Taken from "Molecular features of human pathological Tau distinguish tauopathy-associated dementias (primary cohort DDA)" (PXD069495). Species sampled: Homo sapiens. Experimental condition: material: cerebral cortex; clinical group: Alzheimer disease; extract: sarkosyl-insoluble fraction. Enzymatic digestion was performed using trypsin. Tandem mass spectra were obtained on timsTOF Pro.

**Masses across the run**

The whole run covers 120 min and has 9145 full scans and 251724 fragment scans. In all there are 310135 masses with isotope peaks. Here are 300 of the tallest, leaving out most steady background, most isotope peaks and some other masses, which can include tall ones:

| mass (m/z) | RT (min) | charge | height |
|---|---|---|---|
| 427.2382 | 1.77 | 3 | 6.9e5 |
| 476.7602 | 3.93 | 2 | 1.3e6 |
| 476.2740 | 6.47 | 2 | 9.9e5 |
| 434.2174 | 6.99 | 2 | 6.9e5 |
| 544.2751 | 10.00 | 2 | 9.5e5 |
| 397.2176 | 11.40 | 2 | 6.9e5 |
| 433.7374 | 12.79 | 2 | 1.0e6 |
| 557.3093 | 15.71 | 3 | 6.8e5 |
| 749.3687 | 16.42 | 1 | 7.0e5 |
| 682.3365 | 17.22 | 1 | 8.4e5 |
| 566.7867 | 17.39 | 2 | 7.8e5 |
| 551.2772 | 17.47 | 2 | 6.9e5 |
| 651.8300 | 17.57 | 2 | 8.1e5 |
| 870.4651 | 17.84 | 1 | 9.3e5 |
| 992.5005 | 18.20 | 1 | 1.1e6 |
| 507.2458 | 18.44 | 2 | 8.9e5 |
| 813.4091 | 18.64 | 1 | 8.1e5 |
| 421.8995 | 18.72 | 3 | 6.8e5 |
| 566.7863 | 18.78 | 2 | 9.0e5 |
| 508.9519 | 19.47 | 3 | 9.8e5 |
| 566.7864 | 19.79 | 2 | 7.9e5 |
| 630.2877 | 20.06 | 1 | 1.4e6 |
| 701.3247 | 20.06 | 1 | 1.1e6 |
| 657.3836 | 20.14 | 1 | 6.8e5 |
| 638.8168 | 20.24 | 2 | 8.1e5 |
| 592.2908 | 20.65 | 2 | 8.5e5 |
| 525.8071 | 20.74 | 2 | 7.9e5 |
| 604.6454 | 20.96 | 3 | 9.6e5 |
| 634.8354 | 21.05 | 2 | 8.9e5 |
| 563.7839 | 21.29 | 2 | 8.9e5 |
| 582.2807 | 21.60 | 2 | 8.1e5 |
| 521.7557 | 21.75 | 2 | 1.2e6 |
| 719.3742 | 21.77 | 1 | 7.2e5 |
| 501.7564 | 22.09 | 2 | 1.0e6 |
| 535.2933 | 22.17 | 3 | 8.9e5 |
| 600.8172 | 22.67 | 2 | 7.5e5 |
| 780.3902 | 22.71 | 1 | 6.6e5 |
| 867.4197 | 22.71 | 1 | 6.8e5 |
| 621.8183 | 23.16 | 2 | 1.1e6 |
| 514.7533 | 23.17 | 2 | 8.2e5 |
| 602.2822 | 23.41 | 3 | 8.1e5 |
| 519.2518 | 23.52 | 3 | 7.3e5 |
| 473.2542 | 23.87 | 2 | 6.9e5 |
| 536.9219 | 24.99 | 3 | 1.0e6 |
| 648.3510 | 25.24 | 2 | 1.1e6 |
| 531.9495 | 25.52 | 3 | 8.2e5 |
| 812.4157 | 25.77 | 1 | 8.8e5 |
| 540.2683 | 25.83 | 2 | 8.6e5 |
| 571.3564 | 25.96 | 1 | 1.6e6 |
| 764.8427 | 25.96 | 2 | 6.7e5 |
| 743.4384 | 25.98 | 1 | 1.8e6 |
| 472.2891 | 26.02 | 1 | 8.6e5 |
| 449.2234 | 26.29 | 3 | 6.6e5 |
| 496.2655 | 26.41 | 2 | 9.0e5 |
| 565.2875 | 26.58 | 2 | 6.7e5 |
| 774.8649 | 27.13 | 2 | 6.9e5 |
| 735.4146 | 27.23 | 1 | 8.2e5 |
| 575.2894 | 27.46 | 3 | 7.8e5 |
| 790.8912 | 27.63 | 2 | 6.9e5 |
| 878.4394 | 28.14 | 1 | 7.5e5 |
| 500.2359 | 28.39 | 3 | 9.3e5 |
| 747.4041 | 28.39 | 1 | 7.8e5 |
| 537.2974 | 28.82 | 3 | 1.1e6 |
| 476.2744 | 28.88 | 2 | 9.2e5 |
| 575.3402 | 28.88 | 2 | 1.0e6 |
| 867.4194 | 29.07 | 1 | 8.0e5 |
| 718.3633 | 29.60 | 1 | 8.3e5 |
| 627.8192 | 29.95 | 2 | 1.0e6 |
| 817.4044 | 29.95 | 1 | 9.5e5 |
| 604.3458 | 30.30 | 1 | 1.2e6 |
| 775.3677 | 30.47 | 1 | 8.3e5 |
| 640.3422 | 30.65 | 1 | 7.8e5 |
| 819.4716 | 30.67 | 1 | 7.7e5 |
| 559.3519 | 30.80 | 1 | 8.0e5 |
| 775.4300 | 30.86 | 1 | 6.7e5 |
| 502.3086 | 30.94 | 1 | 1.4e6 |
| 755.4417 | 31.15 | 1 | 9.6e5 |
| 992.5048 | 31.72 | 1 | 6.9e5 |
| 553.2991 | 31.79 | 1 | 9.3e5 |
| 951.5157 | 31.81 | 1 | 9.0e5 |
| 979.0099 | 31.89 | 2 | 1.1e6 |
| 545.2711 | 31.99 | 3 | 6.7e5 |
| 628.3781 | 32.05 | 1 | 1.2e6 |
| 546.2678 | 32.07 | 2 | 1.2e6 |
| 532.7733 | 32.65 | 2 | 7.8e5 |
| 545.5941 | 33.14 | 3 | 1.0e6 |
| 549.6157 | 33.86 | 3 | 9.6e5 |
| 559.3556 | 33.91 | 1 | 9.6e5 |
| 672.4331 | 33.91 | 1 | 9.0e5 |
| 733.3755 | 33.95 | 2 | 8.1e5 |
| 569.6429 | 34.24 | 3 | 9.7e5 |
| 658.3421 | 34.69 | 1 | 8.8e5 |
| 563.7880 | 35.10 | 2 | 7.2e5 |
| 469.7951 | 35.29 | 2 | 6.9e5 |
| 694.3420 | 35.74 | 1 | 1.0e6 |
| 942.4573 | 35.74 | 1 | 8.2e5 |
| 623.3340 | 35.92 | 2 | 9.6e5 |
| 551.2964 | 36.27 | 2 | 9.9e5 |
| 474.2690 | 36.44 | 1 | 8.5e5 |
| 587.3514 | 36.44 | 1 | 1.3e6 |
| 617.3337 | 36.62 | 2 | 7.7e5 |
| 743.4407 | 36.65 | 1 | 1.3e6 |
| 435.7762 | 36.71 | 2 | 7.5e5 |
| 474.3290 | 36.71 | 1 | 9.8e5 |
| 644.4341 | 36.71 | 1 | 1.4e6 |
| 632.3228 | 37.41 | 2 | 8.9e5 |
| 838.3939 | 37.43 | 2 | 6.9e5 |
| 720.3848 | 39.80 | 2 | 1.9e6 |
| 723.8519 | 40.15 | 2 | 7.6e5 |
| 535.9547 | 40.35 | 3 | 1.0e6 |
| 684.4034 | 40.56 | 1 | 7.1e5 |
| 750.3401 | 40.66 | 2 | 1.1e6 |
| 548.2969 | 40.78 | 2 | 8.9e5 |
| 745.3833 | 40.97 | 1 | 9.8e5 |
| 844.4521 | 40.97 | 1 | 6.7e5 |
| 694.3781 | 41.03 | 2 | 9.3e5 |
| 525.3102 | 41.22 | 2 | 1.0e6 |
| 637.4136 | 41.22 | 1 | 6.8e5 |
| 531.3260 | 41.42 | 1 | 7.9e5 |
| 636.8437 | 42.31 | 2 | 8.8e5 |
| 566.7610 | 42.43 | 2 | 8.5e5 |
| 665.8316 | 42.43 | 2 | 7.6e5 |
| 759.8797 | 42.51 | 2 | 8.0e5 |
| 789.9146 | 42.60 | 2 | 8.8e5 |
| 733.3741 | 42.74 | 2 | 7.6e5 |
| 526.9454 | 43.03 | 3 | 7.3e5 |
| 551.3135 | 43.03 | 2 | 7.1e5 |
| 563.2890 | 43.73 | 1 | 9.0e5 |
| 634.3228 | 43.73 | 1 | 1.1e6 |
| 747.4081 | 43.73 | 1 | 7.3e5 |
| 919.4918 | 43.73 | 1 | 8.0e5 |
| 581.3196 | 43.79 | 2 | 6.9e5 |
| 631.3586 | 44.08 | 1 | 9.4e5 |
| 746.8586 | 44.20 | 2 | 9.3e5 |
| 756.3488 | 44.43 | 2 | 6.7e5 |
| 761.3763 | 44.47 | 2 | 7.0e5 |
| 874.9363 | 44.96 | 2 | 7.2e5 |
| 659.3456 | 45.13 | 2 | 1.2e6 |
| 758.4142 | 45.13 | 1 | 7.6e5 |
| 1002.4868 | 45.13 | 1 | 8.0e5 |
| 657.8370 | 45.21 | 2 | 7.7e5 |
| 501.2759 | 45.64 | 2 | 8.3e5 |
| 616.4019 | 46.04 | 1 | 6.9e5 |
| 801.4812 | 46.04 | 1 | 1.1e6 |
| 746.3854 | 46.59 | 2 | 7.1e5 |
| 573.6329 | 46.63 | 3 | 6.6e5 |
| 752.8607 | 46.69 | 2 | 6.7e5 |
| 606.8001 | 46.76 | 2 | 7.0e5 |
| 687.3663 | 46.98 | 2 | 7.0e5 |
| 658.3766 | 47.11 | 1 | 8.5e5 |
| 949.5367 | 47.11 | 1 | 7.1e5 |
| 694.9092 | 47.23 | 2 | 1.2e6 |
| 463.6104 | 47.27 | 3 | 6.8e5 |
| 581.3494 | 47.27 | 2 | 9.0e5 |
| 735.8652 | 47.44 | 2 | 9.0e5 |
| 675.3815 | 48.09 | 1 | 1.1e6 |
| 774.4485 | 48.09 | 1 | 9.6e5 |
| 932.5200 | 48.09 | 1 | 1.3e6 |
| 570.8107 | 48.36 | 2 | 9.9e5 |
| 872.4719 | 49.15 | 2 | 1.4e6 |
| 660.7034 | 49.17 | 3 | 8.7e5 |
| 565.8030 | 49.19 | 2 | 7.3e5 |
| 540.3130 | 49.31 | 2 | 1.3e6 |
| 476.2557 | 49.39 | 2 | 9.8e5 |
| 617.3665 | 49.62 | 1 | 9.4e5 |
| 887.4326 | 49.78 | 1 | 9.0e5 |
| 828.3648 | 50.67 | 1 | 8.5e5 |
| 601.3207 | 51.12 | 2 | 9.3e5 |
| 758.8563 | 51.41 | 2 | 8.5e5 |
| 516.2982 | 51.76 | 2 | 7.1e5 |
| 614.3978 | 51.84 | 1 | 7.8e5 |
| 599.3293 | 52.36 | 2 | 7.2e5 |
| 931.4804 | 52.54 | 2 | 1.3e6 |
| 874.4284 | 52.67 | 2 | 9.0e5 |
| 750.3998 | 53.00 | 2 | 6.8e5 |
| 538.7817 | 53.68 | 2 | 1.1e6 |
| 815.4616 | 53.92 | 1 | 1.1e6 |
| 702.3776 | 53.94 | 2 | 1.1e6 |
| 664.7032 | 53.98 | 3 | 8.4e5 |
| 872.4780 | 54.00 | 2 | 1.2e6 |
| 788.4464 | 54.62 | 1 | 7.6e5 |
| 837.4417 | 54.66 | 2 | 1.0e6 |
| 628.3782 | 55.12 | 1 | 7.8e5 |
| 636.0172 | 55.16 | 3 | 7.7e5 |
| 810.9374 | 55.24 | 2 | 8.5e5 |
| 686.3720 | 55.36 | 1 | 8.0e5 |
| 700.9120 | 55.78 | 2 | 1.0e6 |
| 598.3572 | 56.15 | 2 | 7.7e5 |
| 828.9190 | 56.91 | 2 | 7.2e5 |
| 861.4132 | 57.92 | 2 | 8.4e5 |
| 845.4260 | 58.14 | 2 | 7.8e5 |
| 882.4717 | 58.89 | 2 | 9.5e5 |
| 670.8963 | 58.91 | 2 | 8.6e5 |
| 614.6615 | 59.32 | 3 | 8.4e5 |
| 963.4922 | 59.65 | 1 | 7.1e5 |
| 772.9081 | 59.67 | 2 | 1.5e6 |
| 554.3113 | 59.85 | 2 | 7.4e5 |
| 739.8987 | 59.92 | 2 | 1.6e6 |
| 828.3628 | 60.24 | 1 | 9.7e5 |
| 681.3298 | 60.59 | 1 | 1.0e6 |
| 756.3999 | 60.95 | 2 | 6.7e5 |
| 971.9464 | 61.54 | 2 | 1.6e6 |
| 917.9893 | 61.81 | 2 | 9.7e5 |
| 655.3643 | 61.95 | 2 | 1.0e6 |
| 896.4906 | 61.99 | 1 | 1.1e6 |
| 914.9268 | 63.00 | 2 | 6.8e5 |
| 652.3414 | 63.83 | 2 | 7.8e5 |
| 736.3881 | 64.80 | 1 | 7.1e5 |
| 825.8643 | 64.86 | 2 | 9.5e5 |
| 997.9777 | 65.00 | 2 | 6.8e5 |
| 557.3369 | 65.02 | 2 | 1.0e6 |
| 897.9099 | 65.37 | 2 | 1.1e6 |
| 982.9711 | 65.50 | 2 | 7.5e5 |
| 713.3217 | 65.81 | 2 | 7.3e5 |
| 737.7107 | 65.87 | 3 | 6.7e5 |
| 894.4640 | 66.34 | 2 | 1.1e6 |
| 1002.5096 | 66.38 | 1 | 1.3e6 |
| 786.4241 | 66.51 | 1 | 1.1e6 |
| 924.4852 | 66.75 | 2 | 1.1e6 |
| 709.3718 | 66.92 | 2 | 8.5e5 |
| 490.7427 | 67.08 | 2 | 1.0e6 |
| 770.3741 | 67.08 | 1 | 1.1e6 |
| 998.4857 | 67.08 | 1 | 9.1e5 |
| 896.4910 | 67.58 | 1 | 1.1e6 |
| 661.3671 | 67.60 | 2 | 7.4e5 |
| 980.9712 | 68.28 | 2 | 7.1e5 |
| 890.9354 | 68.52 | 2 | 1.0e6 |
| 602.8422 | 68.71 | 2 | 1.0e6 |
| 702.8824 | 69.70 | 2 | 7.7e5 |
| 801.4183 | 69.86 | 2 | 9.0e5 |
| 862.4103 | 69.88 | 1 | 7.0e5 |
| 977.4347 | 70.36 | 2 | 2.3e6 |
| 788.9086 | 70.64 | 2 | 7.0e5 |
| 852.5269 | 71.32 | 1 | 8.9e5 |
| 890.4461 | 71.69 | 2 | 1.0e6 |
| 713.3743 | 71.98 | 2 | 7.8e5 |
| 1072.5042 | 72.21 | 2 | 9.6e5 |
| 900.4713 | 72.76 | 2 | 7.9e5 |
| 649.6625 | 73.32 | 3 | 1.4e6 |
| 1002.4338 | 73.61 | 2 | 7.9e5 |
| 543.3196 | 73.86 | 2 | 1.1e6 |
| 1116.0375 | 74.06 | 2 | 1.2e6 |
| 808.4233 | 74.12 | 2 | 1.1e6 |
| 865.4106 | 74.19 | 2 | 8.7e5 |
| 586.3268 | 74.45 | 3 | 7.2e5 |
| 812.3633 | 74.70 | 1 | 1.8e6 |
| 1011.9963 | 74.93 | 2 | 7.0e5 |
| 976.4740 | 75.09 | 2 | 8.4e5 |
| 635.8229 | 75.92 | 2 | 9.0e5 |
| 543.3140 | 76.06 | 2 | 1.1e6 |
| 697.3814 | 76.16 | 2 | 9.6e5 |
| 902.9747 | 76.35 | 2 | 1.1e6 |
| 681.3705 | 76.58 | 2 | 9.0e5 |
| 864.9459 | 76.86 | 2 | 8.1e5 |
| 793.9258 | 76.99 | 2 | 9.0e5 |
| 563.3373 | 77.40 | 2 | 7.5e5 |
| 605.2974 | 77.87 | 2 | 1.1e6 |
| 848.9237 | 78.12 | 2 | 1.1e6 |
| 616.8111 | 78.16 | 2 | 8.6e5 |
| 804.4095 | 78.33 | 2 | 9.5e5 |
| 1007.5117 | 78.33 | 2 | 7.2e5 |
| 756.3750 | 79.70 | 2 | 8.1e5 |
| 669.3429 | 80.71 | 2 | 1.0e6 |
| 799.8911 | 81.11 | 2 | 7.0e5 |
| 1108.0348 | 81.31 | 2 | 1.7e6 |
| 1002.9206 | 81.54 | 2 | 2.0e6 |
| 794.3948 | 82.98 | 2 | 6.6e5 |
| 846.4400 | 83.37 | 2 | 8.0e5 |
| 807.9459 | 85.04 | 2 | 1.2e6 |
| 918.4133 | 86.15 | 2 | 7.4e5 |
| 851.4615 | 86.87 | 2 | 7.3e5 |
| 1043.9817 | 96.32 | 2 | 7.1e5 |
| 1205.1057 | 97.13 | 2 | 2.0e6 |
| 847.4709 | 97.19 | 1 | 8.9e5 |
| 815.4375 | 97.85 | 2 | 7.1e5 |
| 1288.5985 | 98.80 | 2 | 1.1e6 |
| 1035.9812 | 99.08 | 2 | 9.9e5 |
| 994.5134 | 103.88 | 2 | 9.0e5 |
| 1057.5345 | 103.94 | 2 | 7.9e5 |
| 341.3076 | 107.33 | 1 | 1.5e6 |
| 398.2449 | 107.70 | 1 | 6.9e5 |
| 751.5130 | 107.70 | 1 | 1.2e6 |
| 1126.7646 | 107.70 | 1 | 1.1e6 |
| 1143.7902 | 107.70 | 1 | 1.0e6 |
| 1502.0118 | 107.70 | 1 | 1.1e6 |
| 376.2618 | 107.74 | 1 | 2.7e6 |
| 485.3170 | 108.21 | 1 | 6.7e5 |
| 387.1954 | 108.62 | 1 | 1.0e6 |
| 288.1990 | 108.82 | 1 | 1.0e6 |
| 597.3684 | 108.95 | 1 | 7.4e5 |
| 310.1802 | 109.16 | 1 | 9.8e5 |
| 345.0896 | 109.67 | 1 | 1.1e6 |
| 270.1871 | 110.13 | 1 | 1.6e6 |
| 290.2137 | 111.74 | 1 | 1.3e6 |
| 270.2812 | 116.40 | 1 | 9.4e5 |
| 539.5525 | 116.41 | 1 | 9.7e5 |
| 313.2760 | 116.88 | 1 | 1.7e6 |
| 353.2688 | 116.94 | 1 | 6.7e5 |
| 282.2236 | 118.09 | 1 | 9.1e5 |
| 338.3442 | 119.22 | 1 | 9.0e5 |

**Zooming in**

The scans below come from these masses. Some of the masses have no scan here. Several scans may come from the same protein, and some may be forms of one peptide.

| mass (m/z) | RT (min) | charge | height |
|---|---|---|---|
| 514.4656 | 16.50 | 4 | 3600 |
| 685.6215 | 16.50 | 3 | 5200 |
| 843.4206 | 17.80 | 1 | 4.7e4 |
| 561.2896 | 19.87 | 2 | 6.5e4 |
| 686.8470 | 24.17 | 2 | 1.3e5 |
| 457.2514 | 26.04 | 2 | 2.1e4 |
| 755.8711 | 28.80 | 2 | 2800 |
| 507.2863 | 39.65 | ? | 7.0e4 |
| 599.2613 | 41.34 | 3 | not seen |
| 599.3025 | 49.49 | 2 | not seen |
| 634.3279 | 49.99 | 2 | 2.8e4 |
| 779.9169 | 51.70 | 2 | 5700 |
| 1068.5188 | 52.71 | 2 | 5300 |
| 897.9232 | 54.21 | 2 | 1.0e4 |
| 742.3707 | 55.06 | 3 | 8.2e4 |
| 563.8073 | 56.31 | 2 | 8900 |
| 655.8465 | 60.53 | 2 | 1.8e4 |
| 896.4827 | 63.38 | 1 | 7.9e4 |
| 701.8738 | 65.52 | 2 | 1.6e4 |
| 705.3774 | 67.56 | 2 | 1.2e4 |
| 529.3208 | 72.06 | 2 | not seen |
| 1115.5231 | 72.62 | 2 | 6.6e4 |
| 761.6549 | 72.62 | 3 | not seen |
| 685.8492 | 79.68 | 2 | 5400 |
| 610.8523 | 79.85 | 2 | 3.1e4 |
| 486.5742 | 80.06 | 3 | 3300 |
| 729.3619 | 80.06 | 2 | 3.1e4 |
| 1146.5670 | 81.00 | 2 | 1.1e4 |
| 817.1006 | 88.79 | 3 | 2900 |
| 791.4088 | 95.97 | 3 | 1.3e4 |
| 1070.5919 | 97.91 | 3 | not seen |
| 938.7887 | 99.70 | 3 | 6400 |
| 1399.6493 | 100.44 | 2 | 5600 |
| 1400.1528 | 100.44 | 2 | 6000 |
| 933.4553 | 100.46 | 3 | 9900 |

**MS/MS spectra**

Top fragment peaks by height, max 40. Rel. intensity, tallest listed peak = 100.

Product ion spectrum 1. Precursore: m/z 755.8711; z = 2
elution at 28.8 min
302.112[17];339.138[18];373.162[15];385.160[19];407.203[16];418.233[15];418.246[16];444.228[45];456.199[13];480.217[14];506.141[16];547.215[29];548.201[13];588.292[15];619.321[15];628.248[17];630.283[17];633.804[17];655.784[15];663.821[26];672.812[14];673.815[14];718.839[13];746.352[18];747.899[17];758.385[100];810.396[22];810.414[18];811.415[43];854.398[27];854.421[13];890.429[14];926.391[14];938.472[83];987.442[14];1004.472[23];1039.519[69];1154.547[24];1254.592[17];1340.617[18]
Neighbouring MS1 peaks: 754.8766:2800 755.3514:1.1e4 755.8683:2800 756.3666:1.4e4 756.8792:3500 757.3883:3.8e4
Top hit: VADWTGATYQDKR
How sure: near certain
Peak identities:
- 418.25: y3
- 630.28: b6
- 810.41: y6
- 938.47: y8
- 1039.52: y9
- 1340.62: y11

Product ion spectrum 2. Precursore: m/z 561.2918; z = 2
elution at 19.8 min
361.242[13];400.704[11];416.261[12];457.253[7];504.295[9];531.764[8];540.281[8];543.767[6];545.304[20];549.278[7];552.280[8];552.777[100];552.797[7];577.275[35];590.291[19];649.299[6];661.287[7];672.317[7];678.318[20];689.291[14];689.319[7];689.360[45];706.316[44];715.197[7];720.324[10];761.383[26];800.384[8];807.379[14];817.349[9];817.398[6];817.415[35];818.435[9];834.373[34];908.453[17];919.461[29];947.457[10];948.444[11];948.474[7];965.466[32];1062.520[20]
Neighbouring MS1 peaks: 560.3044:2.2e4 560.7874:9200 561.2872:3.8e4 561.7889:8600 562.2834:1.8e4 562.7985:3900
Top hit: RGFSEEQLR
How sure: near certain
Peak identities:
- 416.26: y3
- 545.30: y4
- 549.28: a5
- 552.28: parent-H2O^2
- 552.78: parent-NH3^2
- 577.28: b5
- 678.32: a6
- 689.29: b6-NH3
- 706.32: b6
- 761.38: y6
- 817.35: b7-NH3
- 834.37: b7
- 908.45: y7
- 919.46: a8
- 947.46: b8
- 948.44: y8-NH3
- 965.47: y8

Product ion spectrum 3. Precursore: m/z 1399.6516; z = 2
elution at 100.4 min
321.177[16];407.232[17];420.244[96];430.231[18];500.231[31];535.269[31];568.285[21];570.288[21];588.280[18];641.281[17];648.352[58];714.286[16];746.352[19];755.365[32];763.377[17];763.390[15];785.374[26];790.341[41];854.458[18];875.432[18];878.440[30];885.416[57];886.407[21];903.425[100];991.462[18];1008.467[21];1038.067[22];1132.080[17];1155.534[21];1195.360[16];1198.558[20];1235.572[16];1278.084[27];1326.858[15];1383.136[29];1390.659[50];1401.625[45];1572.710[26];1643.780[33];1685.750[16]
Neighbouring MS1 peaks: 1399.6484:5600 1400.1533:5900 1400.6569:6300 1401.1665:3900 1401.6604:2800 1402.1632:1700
Top hit: LMSANASDLPLNIEC(pam)FMNDLDVSSK
How sure: near certain
Peak identities:
- 321.18: y3
- 420.24: y4
- 535.27: y5
- 588.28: b6
- 648.35: y6
- 746.35: y7-NH3
- 763.39: y7
- 790.34: b8
- 875.43: a9
- 885.42: b9-H2O
- 903.43: b9
- 1008.47: y9
- 1155.53: y10
- 1198.56: y21^2
- 1390.66: parent-H2O^2
- 1643.78: b15
- 1685.75: y14

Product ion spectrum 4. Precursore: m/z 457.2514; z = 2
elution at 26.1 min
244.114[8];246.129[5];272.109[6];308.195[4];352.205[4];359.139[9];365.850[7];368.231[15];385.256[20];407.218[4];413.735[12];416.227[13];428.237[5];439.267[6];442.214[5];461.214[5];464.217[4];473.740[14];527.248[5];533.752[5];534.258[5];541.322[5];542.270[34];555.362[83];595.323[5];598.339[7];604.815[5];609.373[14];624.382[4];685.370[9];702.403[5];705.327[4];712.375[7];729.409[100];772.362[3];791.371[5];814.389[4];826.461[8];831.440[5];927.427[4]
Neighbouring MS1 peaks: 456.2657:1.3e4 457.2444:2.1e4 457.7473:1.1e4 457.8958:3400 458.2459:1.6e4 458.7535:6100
Top hit: SPC(pam)VAPLR
How sure: near certain
Peak identities:
- 244.11: int PC(pam)-CO
- 272.11: int PC(pam)
- 359.14: b3
- 368.23: y3-NH3
- 385.26: y3
- 413.74: y7^2
- 439.27: y4-NH3
- 442.21: int PC(pam)VA
- 555.36: y5
- 712.38: y6-NH3
- 729.41: y6
- 826.46: y7

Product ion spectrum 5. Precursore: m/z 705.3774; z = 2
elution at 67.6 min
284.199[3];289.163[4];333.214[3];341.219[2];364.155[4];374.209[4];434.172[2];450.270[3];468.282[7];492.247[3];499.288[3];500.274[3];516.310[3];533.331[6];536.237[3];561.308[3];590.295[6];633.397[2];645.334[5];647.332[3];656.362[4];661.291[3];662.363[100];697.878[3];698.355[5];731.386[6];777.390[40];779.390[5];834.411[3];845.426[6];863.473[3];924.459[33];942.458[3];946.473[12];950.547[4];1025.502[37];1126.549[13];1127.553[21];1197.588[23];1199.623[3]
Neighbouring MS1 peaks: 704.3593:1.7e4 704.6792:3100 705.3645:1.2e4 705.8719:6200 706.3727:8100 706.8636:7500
Top hit: VLATTFDPYLGGR
How sure: near certain
Peak identities:
- 284.20: b3
- 289.16: y3
- 374.21: int PYL
- 468.28: b5-H2O
- 590.30: y11-H2O^2
- 645.33: y6-NH3
- 647.33: y12-NH3^2
- 662.36: y6
- 777.39: y7
- 845.43: b8
- 924.46: y8
- 1025.50: y9
- 1126.55: y10
- 1197.59: y11

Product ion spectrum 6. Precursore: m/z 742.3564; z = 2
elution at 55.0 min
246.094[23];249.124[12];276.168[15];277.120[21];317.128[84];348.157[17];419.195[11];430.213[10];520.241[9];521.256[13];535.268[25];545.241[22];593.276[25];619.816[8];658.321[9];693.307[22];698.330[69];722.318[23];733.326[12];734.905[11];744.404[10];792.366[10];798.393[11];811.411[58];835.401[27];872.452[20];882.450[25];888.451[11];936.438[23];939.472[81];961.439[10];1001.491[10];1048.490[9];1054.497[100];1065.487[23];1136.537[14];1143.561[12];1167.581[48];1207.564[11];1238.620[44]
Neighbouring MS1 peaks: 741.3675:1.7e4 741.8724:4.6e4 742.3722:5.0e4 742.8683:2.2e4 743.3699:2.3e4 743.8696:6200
Top hit: C(pam)AALDGAIYC(pam)VSR
How sure: near certain
Peak identities:
- 246.09: b2
- 317.13: b3
- 430.21: b4
- 535.27: y4
- 545.24: b5
- 619.82: y11^2
- 698.33: y5
- 811.41: y6
- 882.45: y7
- 939.47: y8
- 1054.50: y9
- 1167.58: y10
- 1238.62: y11

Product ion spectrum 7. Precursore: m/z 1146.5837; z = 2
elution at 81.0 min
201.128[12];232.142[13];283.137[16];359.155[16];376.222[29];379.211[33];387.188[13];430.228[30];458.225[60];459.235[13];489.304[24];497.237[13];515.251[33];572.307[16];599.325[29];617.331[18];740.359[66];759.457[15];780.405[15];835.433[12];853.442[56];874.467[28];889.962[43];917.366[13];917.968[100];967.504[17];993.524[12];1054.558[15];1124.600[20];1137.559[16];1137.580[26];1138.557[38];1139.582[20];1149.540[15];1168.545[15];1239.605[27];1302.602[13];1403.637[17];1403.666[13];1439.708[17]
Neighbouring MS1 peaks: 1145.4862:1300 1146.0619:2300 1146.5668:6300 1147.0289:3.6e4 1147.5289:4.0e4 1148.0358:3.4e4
Top hit: ATDAVGPQLSLANC(pam)YEVLSAAK
How sure: very likely
Peak identities:
- 359.16: b4
- 376.22: y4
- 387.19: int TDAV
- 430.23: a5
- 458.23: b5
- 489.30: y5
- 497.24: b6-H2O
- 515.25: b6
- 740.36: b8
- 835.43: b9-H2O
- 853.44: b9
- 917.97: y17^2
- 967.50: y18^2
- 1124.60: b12
- 1137.58: parent-H2O^2
- 1168.55: y10
- 1239.61: y11
- 1439.71: y13

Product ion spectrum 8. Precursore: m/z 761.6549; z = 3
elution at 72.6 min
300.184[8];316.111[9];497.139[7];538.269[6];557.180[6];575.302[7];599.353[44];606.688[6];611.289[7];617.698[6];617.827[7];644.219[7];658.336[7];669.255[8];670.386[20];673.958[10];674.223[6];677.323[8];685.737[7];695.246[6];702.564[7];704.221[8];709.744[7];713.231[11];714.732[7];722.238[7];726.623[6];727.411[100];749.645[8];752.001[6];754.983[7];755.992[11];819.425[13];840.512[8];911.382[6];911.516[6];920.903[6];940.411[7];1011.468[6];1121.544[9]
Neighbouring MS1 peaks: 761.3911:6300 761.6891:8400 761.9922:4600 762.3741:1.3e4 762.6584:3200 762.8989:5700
Top hit: EGEAGGDAGQGGGFEALGAPLDVR with an iron(III) ion in place of three protons (+52.911 Da); the site is not settled
How sure: toss-up
Peak identities:
- 300.18: y5^2
- 316.11: b3
- 599.35: y5
- 669.26: b8-H2O
- 670.39: y6
- 727.41: y7
- 755.99: parent-NH3^3
- 911.38: y19-H2O^2
- 911.52: y9
- 940.41: y20-NH3^2

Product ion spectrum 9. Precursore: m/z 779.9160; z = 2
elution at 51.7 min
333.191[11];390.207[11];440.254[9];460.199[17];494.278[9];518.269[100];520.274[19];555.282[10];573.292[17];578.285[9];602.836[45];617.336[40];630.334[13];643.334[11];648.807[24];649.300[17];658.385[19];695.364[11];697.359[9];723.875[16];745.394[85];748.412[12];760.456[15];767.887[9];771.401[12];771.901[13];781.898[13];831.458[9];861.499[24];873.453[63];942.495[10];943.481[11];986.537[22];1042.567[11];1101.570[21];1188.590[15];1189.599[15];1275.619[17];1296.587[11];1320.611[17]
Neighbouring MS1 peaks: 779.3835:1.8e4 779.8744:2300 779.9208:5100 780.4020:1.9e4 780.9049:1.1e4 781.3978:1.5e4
Top hit: IGLSSDLQQVGGASAR
How sure: near certain
Peak identities:
- 333.19: y3
- 440.25: b5-H2O
- 518.27: y6
- 555.28: b6-H2O
- 573.29: b6
- 617.34: y7
- 745.39: y8
- 771.40: parent-NH3^2
- 771.90: parent-NH3^2 13C
- 873.45: y9
- 942.50: b9
- 986.54: y10
- 1101.57: y11
- 1188.59: y12
- 1189.60: y12 13C
- 1275.62: y13

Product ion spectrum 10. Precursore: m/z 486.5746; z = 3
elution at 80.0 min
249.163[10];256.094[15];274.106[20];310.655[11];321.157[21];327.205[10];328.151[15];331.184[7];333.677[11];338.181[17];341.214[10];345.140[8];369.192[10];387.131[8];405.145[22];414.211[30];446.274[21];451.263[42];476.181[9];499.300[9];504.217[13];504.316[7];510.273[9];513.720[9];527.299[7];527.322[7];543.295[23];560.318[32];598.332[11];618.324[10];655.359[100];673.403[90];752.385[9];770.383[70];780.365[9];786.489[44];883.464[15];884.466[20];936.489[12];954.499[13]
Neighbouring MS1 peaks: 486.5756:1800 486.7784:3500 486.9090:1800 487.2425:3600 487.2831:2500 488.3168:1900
Top hit: SADMVALDGFIYR
How sure: near certain
Peak identities:
- 256.09: b3-H2O
- 274.11: b3
- 321.16: y2-NH3
- 338.18: y2
- 387.13: b4-H2O
- 405.15: b4
- 451.26: y3
- 504.22: b5
- 527.30: y9^2
- 598.33: y4
- 655.36: y5
- 752.39: y6-H2O
- 770.38: y6
- 883.46: y7
- 936.49: y8-H2O
- 954.50: y8

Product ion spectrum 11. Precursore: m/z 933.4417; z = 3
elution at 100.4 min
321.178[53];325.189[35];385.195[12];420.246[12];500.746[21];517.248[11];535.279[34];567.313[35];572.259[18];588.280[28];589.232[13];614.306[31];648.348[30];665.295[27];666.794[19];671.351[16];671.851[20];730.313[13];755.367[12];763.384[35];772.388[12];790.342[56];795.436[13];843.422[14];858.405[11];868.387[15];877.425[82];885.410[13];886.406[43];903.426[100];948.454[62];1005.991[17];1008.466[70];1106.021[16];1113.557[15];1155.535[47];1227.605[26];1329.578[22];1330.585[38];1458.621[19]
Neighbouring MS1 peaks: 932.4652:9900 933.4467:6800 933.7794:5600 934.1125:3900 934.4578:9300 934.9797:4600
The same neutral mass as scan 3, in a different charge state and at about the same time. The peaks in common include scan 3's b8, b9, y3, y4, y5, y7, y9 and y10.
Top hit: LMSANASDLPLNIEC(pam)FMNDLDVSSK
How sure: near certain
Peak identities:
- 321.18: y3
- 325.19: int PLN
- 385.20: b4-H2O
- 420.25: y4
- 517.25: b5
- 535.28: y5
- 567.31: int PLNIE
- 588.28: b6
- 665.30: y11^2
- 763.38: y7
- 790.34: b8
- 877.43: y8
- 885.41: b9-H2O
- 886.41: b9-NH3
- 903.43: b9
- 948.45: y16^2
- 1008.47: y9
- 1106.02: y19^2
- 1113.56: b11
- 1155.54: y10
- 1227.61: b12
- 1329.58: y11
- 1458.62: y12

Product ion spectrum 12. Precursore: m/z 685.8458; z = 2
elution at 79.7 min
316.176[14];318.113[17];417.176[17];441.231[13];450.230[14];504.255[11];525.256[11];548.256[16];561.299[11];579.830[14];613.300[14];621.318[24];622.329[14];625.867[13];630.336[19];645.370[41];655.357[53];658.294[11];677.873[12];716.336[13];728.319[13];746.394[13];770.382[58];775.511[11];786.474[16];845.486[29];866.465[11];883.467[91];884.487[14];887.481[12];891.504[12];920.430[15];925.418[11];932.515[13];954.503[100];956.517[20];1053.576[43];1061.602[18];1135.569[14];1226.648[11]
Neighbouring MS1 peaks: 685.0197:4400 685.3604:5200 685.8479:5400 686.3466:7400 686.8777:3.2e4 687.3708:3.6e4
Relative to scan 10, the neutral mass is about 87.02 Da lighter. Recurring here: that scan's y5, y6, y7 and y8. Shifted by that mass: that scan's b4 to 318.11 (b3 here).
Top hit: ADMVALDGFIYR
How sure: near certain
Peak identities:
- 318.11: b3
- 417.18: b4
- 655.36: y5
- 716.34: b7
- 770.38: y6
- 883.47: y7
- 920.43: b9
- 954.50: y8
- 1053.58: y9

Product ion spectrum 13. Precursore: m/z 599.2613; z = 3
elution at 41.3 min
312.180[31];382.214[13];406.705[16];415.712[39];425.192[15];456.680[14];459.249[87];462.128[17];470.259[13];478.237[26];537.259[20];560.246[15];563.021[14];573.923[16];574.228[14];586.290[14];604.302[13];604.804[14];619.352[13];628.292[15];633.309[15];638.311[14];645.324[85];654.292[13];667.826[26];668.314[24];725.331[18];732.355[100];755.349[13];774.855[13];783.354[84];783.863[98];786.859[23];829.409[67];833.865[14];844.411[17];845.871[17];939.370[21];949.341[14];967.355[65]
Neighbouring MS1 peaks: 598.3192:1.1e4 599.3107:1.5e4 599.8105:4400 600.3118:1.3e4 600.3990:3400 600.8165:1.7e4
Top hit: DDGC(pam)YRGEPSWFHR
How sure: near certain
Peak identities:
- 312.18: y2
- 459.25: y3
- 462.13: b4
- 586.29: y9^2
- 628.29: y4-NH3
- 645.32: y4
- 667.83: y10^2
- 732.36: y5
- 783.35: y12^2
- 829.41: y6
- 949.34: b8-H2O
- 967.36: b8

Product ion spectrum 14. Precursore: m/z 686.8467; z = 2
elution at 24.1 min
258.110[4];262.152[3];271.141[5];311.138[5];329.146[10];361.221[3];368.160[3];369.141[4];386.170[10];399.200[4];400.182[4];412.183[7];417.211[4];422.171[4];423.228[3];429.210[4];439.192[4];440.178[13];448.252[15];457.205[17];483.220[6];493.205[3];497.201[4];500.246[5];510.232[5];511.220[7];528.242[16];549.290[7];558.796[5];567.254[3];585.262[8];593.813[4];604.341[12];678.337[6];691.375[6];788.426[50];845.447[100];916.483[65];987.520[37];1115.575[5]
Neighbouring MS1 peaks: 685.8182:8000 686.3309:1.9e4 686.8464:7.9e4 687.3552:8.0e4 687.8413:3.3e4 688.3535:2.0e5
Top hit: GEAQAAGPSGVSVSR
How sure: near certain
Peak identities:
- 258.11: b3
- 262.15: y2
- 271.14: int AQA
- 311.14: int EAQ-H2O
- 329.15: int EAQ
- 361.22: y3
- 368.16: b4-H2O
- 369.14: b4-NH3
- 386.17: b4
- 400.18: int EAQA
- 423.23: y9^2
- 429.21: a5
- 439.19: b5-H2O
- 440.18: b5-NH3
- 448.25: y4
- 457.21: b5
- 500.25: a6
- 510.23: b6-H2O
- 511.22: b6-NH3
- 528.24: b6
- 549.29: y12-H2O^2
- 567.25: b7-H2O
- 585.26: b7
- 593.81: y13^2
- 604.34: y6
- 678.34: parent-NH3^2
- 691.38: y7
- 788.43: y8
- 845.45: y9
- 916.48: y10
- 987.52: y11
- 1115.58: y12

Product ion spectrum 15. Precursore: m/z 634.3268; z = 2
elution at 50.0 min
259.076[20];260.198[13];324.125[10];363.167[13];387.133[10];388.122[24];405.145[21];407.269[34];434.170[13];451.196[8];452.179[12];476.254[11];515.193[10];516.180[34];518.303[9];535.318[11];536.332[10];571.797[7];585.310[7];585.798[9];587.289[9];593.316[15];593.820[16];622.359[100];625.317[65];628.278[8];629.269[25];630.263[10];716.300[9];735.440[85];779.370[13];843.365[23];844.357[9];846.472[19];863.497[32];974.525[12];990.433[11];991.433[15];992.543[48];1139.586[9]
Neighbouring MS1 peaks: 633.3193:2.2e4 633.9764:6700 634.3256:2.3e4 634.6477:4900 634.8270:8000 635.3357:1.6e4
Top hit: QM(ox)EQISQFLK
How sure: near certain
Peak identities:
- 259.08: b2-NH3
- 260.20: y2
- 363.17: int SQF
- 387.13: b3-H2O
- 388.12: b3-NH3
- 405.15: b3
- 407.27: y3
- 476.25: int ISQF
- 515.19: b4-H2O
- 516.18: b4-NH3
- 518.30: y4-NH3
- 535.32: y4
- 622.36: y5
- 625.32: parent-H2O^2
- 628.28: b5-H2O
- 629.27: b5-NH3
- 716.30: b6-NH3
- 735.44: y6
- 843.37: b7-H2O
- 844.36: b7-NH3
- 846.47: y7-NH3
- 863.50: y7
- 974.53: y8-H2O
- 990.43: b8-H2O
- 991.43: b8-NH3
- 992.54: y8
- 1139.59: y9

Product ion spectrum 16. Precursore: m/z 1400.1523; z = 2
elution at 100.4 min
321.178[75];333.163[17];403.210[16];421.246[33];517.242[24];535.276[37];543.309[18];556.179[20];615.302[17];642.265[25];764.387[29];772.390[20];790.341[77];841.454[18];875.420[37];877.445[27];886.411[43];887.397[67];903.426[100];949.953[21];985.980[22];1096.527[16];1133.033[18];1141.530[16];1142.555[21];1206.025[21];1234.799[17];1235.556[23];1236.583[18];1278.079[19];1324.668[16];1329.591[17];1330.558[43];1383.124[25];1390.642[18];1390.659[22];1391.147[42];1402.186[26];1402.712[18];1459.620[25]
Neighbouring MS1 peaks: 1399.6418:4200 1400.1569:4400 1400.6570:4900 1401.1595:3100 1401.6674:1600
Against scan 11, this peptide measures about 0.99 Da heavier. Recurring here: scan 11's b5, b8, b9, y3 and y5. Moved by the same mass: scan 11's y11 to 1330.56, y12 to 1459.62.
Top hit: LMSANASDLPLNIEC(pam)FMN(deam)DLDVSSK
How sure: likely
Peak identities:
- 321.18: y3
- 517.24: b5
- 535.28: y5
- 790.34: b8
- 886.41: b9-NH3
- 903.43: b9
- 1096.53: b11-NH3
- 1133.03: y20-H2O^2
- 1278.08: y23^2
- 1330.56: y11
- 1391.15: parent-H2O^2
- 1459.62: y12

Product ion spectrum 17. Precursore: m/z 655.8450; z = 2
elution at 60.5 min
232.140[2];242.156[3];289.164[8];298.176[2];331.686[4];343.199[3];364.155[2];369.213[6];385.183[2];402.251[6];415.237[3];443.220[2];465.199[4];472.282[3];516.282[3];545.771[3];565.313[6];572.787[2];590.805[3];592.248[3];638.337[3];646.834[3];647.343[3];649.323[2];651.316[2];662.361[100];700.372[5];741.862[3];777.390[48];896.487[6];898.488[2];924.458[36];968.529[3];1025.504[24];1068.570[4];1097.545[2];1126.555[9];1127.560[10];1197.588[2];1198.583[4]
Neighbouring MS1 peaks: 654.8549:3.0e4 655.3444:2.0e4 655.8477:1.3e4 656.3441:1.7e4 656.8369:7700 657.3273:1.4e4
Relative to scan 5, the neutral mass is about 99.06 Da lighter. The peaks in common include that scan's y3, y6, y7, y8, y9, y10 and y11.
Top hit: LATTFDPYLGGR
How sure: near certain
Peak identities:
- 232.14: y2
- 289.16: y3
- 331.69: y6^2
- 369.21: b4-H2O
- 402.25: y4
- 465.20: int TTFD
- 516.28: b5-H2O
- 565.31: y5
- 646.83: parent-H2O^2
- 649.32: b6
- 662.36: y6
- 777.39: y7
- 924.46: y8
- 1025.50: y9
- 1126.56: y10
- 1127.56: y10 13C
- 1197.59: y11

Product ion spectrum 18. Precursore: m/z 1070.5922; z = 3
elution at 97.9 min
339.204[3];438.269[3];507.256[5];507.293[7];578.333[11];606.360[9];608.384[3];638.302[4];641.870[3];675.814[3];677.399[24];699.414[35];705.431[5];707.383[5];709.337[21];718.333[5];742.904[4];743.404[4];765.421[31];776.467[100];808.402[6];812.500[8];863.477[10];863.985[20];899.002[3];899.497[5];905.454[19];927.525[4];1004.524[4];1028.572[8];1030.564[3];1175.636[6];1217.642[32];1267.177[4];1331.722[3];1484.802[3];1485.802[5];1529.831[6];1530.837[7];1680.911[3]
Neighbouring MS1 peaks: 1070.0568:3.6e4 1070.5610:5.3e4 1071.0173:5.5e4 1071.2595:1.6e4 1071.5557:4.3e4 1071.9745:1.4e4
Top hit: VAPAPAAVVPPTGPGMAPVPTGVFTDIPISNIR
How sure: very likely
Peak identities:
- 339.20: b4
- 438.27: int PAAVV
- 507.26: int PPTGPG
- 507.29: b6
- 578.33: b7
- 677.40: b8
- 699.41: y6
- 765.42: y14^2
- 776.47: b9
- 812.50: y7
- 863.48: y16^2
- 863.99: y16^2 13C
- 899.00: y17^2
- 899.50: y17^2 13C
- 927.53: y8
- 1028.57: y9
- 1175.64: y10
- 1217.64: y24^2
- 1267.18: y25^2
- 1331.72: y12
- 1484.80: b17
- 1529.83: y14
- 1530.84: y14 13C
- 1680.91: b19

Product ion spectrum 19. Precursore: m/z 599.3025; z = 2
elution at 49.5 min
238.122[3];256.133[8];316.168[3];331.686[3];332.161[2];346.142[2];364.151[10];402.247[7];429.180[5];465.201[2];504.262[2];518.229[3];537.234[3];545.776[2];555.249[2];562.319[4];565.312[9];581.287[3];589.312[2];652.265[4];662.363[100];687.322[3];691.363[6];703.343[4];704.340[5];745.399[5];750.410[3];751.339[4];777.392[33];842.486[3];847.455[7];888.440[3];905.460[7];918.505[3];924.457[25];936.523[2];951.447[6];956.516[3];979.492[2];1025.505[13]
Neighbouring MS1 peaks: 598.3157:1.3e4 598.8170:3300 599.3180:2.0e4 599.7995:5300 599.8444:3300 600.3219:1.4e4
Against scan 17, the neutral mass is about 113.09 Da lighter. Shared peaks include scan 17's y4, y5, y6, y6^2, y7, y8 and y9.
Top hit: ATTFDPYLGGR
How sure: near certain
Peak identities:
- 256.13: b3-H2O
- 331.69: y6^2
- 346.14: int TFD-H2O
- 364.15: int TFD
- 402.25: y4
- 465.20: int TTFD
- 518.23: b5-H2O
- 565.31: y5
- 662.36: y6
- 777.39: y7
- 924.46: y8
- 1025.51: y9

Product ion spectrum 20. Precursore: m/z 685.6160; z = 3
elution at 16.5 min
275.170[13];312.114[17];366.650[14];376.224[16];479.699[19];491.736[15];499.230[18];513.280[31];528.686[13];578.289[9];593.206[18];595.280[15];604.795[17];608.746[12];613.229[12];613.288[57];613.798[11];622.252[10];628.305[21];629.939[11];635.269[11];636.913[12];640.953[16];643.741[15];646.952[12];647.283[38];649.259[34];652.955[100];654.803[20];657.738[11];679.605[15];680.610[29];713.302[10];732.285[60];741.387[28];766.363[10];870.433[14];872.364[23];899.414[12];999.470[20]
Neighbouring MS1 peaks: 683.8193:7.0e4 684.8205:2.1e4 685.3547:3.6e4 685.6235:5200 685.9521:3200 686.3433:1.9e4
Top hit: C(pam)HAEHT(ph)PEEEIDHTGAK
How sure: near certain
Peak identities:
- 275.17: y3
- 312.11: b2
- 366.65: b6-H3PO4^2
- 376.22: y4
- 479.70: b8-H3PO4^2
- 491.74: y9-NH3^2
- 513.28: y5
- 528.69: b8^2
- 593.21: b9^2
- 608.75: b10-H3PO4^2
- 613.29: y11^2
- 628.31: y6
- 649.26: b5
- 652.96: parent-H3PO4^3
- 654.80: y12-H3PO4^2
- 657.74: b10^2
- 679.61: parent-H2O^3
- 713.30: int PEEEID
- 732.29: b6-H3PO4
- 741.39: y7
- 870.43: y8
- 872.36: y15^2
- 999.47: y9

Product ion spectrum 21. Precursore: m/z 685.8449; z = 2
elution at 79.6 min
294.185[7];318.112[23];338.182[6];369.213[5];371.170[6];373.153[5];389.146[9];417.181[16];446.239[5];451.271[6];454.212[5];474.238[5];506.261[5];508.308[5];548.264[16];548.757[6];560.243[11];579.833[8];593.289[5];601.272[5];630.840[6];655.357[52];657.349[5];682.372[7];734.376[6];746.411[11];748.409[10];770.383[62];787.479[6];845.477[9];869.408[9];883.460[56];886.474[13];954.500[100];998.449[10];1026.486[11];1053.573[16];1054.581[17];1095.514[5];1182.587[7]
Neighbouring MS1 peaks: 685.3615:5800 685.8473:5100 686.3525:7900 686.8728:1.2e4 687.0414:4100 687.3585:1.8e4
Same precursor as scan 12 and at about the same time. The peaks in common include that scan's b3, b4, y5, y6, y7, y8 and y9.
Top hit: ADMVALDGFIYR
How sure: near certain
Peak identities:
- 318.11: b3
- 338.18: y2
- 417.18: b4
- 451.27: y3
- 655.36: y5
- 770.38: y6
- 883.46: y7
- 954.50: y8
- 1053.57: y9
- 1054.58: y9 13C

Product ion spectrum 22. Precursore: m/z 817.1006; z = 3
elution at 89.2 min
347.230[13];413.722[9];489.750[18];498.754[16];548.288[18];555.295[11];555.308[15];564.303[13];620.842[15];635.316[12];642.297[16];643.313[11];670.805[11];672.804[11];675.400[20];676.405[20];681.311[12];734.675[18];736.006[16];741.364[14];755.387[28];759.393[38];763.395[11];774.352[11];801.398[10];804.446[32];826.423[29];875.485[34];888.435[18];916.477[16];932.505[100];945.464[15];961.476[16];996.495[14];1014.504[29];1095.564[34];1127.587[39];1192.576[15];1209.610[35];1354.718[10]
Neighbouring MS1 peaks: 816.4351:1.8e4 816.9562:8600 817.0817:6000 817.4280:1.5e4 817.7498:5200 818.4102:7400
Top hit: no reliable match

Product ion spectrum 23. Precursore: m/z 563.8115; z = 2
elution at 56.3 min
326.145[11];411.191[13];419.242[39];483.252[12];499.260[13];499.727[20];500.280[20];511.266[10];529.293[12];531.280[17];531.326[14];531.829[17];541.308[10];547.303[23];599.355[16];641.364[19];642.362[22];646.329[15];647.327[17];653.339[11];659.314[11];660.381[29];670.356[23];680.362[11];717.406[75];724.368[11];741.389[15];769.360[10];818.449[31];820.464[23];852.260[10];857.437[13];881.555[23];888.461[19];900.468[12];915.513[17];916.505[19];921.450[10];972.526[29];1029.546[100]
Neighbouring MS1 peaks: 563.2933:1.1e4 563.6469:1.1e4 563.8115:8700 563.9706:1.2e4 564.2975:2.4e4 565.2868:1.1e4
Top hit: PGGPTGLQPFR
How sure: near certain
Peak identities:
- 419.24: y3
- 529.29: y4-H2O
- 547.30: y4
- 660.38: y5
- 717.41: y6
- 818.45: y7
- 915.51: y8
- 972.53: y9
- 1029.55: y10

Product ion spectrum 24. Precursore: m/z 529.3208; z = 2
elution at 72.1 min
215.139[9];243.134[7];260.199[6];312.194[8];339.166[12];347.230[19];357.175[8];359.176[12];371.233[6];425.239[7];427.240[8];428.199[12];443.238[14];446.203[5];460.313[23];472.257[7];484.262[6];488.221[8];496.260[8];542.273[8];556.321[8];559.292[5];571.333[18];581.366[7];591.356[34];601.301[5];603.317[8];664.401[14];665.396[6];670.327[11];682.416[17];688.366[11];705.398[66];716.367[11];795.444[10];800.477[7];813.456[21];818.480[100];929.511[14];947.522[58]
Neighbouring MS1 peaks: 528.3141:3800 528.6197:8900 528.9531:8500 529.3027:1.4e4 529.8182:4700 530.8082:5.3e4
Top hit: LEKPITMLL
How sure: near certain
Peak identities:
- 215.14: a2
- 243.13: b2
- 371.23: b3
- 581.37: b5
- 664.40: b6-H2O
- 665.40: b6-NH3
- 682.42: b6
- 795.44: b7-H2O
- 813.46: b7

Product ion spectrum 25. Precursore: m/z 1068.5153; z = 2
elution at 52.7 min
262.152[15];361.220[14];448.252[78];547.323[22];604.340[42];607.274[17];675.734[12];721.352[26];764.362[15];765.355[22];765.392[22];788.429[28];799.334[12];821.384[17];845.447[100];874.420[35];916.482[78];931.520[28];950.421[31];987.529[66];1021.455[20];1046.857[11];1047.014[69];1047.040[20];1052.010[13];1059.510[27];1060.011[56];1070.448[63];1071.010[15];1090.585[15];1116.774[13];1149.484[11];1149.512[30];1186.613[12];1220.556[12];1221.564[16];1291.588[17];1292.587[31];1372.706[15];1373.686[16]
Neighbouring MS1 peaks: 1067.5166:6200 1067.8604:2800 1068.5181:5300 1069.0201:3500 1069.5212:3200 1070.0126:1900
Against scan 14, the neutral mass is about 763.34 Da heavier. Shared peaks include that scan's y2, y3, y4, y6, y8, y9, y10 and y11. Moved by the same mass: scan 14's b3 to 1021.46 (b10 here), b4 to 1149.51 (b11 here), b5 to 1220.56 (b12 here), b6 to 1291.59 (b13 here).
Top hit: FDLSGSR(cit)GEAQAAGPSGVSVSR
How sure: likely
Peak identities:
- 262.15: y2
- 361.22: y3
- 448.25: y4
- 547.32: y5
- 604.34: y6
- 607.27: b6
- 764.36: b7
- 765.39: y16^2
- 788.43: y8
- 821.38: b8
- 845.45: y9
- 916.48: y10
- 950.42: b9
- 987.53: y11
- 1021.46: b10
- 1059.51: parent-H2O^2
- 1060.01: parent-NH3^2
- 1149.51: b11
- 1186.61: y13
- 1220.56: b12
- 1221.56: b12 13C
- 1291.59: b13
- 1372.71: y15

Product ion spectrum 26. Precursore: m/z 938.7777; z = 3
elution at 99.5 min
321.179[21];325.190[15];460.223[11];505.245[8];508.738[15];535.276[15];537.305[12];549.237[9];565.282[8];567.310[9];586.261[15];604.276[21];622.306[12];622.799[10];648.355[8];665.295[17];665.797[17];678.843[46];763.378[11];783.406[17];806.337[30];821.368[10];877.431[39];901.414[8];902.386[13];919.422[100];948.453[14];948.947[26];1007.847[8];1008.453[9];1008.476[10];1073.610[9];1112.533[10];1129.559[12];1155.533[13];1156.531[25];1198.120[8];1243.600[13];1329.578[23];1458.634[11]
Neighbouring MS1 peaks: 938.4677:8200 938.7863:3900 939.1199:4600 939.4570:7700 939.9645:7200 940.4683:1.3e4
Relative to scan 11, the neutral mass is about 16.01 Da heavier. Shared peaks include that scan's y7, y8, y9, y10, y11, y11^2, y12 and y16^2. Moved by the same mass: that scan's b6 to 604.28, b8 to 806.34, b9 to 919.42, b11 to 1129.56, b12 to 1243.60.
Top hit: LM(ox)SANASDLPLNIEC(pam)FMNDLDVSSK
How sure: near certain
Peak identities:
- 321.18: y3
- 325.19: int PLN
- 535.28: y5
- 586.26: b6-H2O
- 604.28: b6
- 648.36: y6
- 665.30: y11^2
- 665.80: y11^2 13C
- 763.38: y7
- 806.34: b8
- 877.43: y8
- 901.41: b9-H2O
- 902.39: b9-NH3
- 919.42: b9
- 948.45: y16^2
- 948.95: y16^2 13C
- 1008.48: y9
- 1112.53: b11-NH3
- 1129.56: b11
- 1155.53: y10
- 1243.60: b12
- 1329.58: y11
- 1458.63: y12

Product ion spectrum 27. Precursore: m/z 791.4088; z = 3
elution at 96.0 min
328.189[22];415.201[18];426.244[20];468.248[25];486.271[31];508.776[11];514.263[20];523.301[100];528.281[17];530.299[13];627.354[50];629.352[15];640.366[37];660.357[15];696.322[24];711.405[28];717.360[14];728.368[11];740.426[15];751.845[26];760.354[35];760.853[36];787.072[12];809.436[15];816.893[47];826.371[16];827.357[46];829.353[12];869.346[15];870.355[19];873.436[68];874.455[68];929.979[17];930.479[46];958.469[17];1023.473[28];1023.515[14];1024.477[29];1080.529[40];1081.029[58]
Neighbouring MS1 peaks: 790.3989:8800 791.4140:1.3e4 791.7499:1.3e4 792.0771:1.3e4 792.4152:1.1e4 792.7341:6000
Top hit: LVDWIILQC(pam)AEDIEHPPPGR
How sure: near certain
Peak identities:
- 328.19: b3
- 415.20: int DWI
- 426.24: y4
- 486.27: a4
- 514.26: b4
- 523.30: y5
- 528.28: int DWII
- 627.35: b5
- 660.36: y6
- 696.32: y12^2
- 740.43: b6
- 751.85: y13-NH3^2
- 760.35: y13^2
- 760.85: y13^2 13C
- 816.89: y14^2
- 873.44: y15^2
- 929.98: y16^2
- 1080.53: y18^2
- 1081.03: y18^2 13C

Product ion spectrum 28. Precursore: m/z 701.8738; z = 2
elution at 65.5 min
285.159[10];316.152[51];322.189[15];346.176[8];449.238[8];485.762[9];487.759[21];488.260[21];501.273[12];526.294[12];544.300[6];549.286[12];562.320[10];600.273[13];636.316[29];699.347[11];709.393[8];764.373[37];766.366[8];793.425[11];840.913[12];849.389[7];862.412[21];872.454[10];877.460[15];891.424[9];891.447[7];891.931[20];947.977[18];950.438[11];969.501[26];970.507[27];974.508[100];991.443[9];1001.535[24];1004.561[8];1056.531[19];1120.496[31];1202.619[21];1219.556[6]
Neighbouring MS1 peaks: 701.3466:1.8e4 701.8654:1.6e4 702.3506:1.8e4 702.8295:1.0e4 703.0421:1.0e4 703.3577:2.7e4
Top hit: SIDLPIQSSLC(pam)R
How sure: near certain
Peak identities:
- 316.15: b3
- 487.76: y8^2
- 488.26: y8^2 13C
- 526.29: b5
- 544.30: y9^2
- 549.29: y4
- 636.32: y5
- 764.37: y6
- 877.46: y7
- 974.51: y8
- 1202.62: y10
Apparently also in the isolation window: NAVEEYVYDFR (2+), giving b3 285.16, y2 322.19, y5 699.35, y6 862.41, y8 1120.50

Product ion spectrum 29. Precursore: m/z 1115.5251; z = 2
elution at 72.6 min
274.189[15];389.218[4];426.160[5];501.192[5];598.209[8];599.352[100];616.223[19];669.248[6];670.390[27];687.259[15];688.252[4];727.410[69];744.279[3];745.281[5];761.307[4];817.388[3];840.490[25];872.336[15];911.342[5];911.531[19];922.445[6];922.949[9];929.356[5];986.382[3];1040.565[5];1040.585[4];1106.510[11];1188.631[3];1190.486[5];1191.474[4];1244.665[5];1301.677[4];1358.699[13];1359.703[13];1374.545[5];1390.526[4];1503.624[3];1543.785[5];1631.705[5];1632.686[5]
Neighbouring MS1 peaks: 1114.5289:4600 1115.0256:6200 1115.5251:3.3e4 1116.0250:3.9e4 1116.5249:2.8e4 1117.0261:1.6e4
Top hit: EGEAGGDAGQGGGFEALGAPLDVR
How sure: near certain
Peak identities:
- 274.19: y2
- 389.22: y3
- 426.16: b5-H2O
- 501.19: b6
- 598.21: b7-H2O
- 599.35: y5
- 616.22: b7
- 669.25: b8-H2O
- 670.39: y6
- 687.26: b8
- 727.41: y7
- 744.28: b9
- 840.49: y8
- 872.34: b10
- 911.34: b11-H2O
- 911.53: y9
- 922.45: y20^2
- 922.95: y20^2 13C
- 929.36: b11
- 986.38: b12
- 1040.57: y10
- 1106.51: parent-H2O^2
- 1190.49: b14
- 1244.67: y12
- 1301.68: y13
- 1358.70: y14
- 1359.70: y14 13C
- 1390.53: b16
- 1503.62: b17
- 1543.79: y16
- 1631.71: b19

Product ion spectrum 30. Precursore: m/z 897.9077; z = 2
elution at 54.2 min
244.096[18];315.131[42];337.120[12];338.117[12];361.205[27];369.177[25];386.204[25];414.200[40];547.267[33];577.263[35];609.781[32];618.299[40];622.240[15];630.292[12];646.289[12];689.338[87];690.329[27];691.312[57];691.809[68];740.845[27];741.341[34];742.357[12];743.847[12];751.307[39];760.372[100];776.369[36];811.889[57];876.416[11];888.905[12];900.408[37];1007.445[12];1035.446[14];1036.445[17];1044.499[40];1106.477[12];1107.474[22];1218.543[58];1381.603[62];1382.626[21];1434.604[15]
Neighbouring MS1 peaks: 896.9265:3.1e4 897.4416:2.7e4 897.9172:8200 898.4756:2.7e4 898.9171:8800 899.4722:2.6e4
Top hit: GDAAVYC(pam)FHAAAGEWR
How sure: near certain
Peak identities:
- 244.10: b3
- 315.13: b4
- 338.12: int YC(pam)
- 361.21: y2
- 386.20: a5
- 414.20: b5
- 547.27: y4
- 577.26: b6
- 609.78: y10^2
- 618.30: y5
- 689.34: y6
- 691.31: y11^2
- 691.81: y11^2 13C
- 740.85: y12^2
- 741.34: y12^2 13C
- 742.36: y7-H2O
- 751.31: b7
- 760.37: y7
- 776.37: y13^2
- 811.89: y14^2
- 888.91: parent-H2O^2
- 1007.45: a9
- 1035.45: b9
- 1036.45: b9 13C
- 1044.50: y9
- 1106.48: b10
- 1218.54: y10
- 1381.60: y11
- 1434.60: b14

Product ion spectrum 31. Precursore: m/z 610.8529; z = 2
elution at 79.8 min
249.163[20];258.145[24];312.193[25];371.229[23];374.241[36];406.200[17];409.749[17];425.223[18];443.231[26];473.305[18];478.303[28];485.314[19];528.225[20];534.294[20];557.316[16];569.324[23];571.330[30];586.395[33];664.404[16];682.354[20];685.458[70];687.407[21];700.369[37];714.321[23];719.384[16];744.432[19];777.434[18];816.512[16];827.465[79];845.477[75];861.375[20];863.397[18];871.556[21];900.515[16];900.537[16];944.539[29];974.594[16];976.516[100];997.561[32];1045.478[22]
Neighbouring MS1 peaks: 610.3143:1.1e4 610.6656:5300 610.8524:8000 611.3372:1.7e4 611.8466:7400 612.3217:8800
Against scan 24, this peptide measures about 163.06 Da heavier. Moved by the same mass: scan 24's b2 to 406.20 (b3 here), b3 to 534.29 (b4 here), b5 to 744.43 (b6 here), b6 to 845.48 (b7 here), b7 to 976.52 (b8 here).
Top hit: YLEKPITMLL
How sure: near certain
Peak identities:
- 249.16: a2
- 312.19: int PIT
- 371.23: int LEK
- 406.20: b3
- 443.23: int PITM
- 534.29: b4
- 687.41: y6
- 744.43: b6
- 827.47: b7-H2O
- 845.48: b7
- 944.54: y8
- 976.52: b8

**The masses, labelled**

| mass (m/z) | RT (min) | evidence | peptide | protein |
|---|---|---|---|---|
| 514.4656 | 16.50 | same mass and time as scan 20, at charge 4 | C(pam)HAEHT(ph)PEEEIDHTGAK | HSPA4L |
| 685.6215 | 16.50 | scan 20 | C(pam)HAEHT(ph)PEEEIDHTGAK | HSPA4L |
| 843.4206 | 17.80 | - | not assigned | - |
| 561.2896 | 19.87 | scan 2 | RGFSEEQLR | TAGLN3 |
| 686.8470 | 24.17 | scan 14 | GEAQAAGPSGVSVSR | KBTBD11 |
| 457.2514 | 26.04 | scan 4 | SPC(pam)VAPLR | KBTBD11 |
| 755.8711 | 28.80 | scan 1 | VADWTGATYQDKR | EIF3D |
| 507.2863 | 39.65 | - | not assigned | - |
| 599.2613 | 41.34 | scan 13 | DDGC(pam)YRGEPSWFHR | TAGLN3 |
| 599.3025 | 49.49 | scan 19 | ATTFDPYLGGR | HSPA4L |
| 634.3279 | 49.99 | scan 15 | QM(ox)EQISQFLK | TAGLN3 |
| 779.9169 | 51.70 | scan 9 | IGLSSDLQQVGGASAR | EIF3F |
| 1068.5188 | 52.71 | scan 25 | FDLSGSR(cit)GEAQAAGPSGVSVSR (uncertain) | KBTBD11, if the peptide is right |
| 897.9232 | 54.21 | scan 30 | GDAAVYC(pam)FHAAAGEWR | KBTBD11 |
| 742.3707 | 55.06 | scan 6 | C(pam)AALDGAIYC(pam)VSR | KBTBD11 |
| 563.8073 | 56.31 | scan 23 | PGGPTGLQPFR | KBTBD11 |
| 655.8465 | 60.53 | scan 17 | LATTFDPYLGGR | HSPA4L |
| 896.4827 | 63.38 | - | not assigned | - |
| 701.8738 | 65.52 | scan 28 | SIDLPIQSSLC(pam)R | HSPA4L |
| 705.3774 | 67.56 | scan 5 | VLATTFDPYLGGR | HSPA4L |
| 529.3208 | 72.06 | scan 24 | LEKPITMLL | DLAT |
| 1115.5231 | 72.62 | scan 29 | EGEAGGDAGQGGGFEALGAPLDVR | KBTBD11 |
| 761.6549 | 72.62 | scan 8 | EGEAGGDAGQGGGFEALGAPLDVR, carrying an iron(III) ion in place of three protons (+52.911 Da) at an undetermined site (only a guess) | KBTBD11, if the peptide is right |
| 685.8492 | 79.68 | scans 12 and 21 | ADMVALDGFIYR | KBTBD11 |
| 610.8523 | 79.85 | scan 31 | YLEKPITMLL | DLAT |
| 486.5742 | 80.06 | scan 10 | SADMVALDGFIYR | KBTBD11 |
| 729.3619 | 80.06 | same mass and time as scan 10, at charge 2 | SADMVALDGFIYR | KBTBD11 |
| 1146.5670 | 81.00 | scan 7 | ATDAVGPQLSLANC(pam)YEVLSAAK | KBTBD11 |
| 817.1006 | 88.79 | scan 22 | not assigned | - |
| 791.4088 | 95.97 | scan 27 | LVDWIILQC(pam)AEDIEHPPPGR | TAGLN3 |
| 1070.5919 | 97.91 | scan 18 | VAPAPAAVVPPTGPGMAPVPTGVFTDIPISNIR | DLAT |
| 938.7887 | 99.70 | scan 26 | LM(ox)SANASDLPLNIEC(pam)FMNDLDVSSK | HSPA4L |
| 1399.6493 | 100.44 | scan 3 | LMSANASDLPLNIEC(pam)FMNDLDVSSK | HSPA4L |
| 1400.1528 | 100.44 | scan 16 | LMSANASDLPLNIEC(pam)FMN(deam)DLDVSSK (uncertain) | HSPA4L, if the peptide is right |
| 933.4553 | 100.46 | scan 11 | LMSANASDLPLNIEC(pam)FMNDLDVSSK | HSPA4L |

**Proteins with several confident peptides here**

- Scans 2, 13, 15 and 27: 4 peptides of Transgelin-3 (TAGLN3, Q9UI15). These scans cover residues 30-49, 89-98, 140-153 and 160-168 of its 199 residues.
- Scans 3, 5, 11, 17, 19, 20, 26 and 28: 6 peptides of Heat shock 70 kDa protein 4L (HSPA4L, O95757). These scans cover residues 222-234, 276-300, 540-556 and 579-590 of its 839 residues. Scan 16 may belong here too.
- Scans 4, 6, 7, 10, 12, 14, 21, 23, 29 and 30: 9 peptides of Kelch repeat and BTB domain-containing protein 11 (KBTBD11, O94819). These scans cover residues 223-244, 323-338, 492-504, 512-526, 535-542, 544-567 and 578-601 of its 623 residues. Scans 8 and 25 may belong here too.
- Scans 18, 24 and 31: 3 peptides of Dihydrolipoyllysine-residue acetyltransferase component of pyruvate dehydrogenase complex, mitochondrial (DLAT, P10515). These scans cover residues 397-429 and 638-647 of its 647 residues.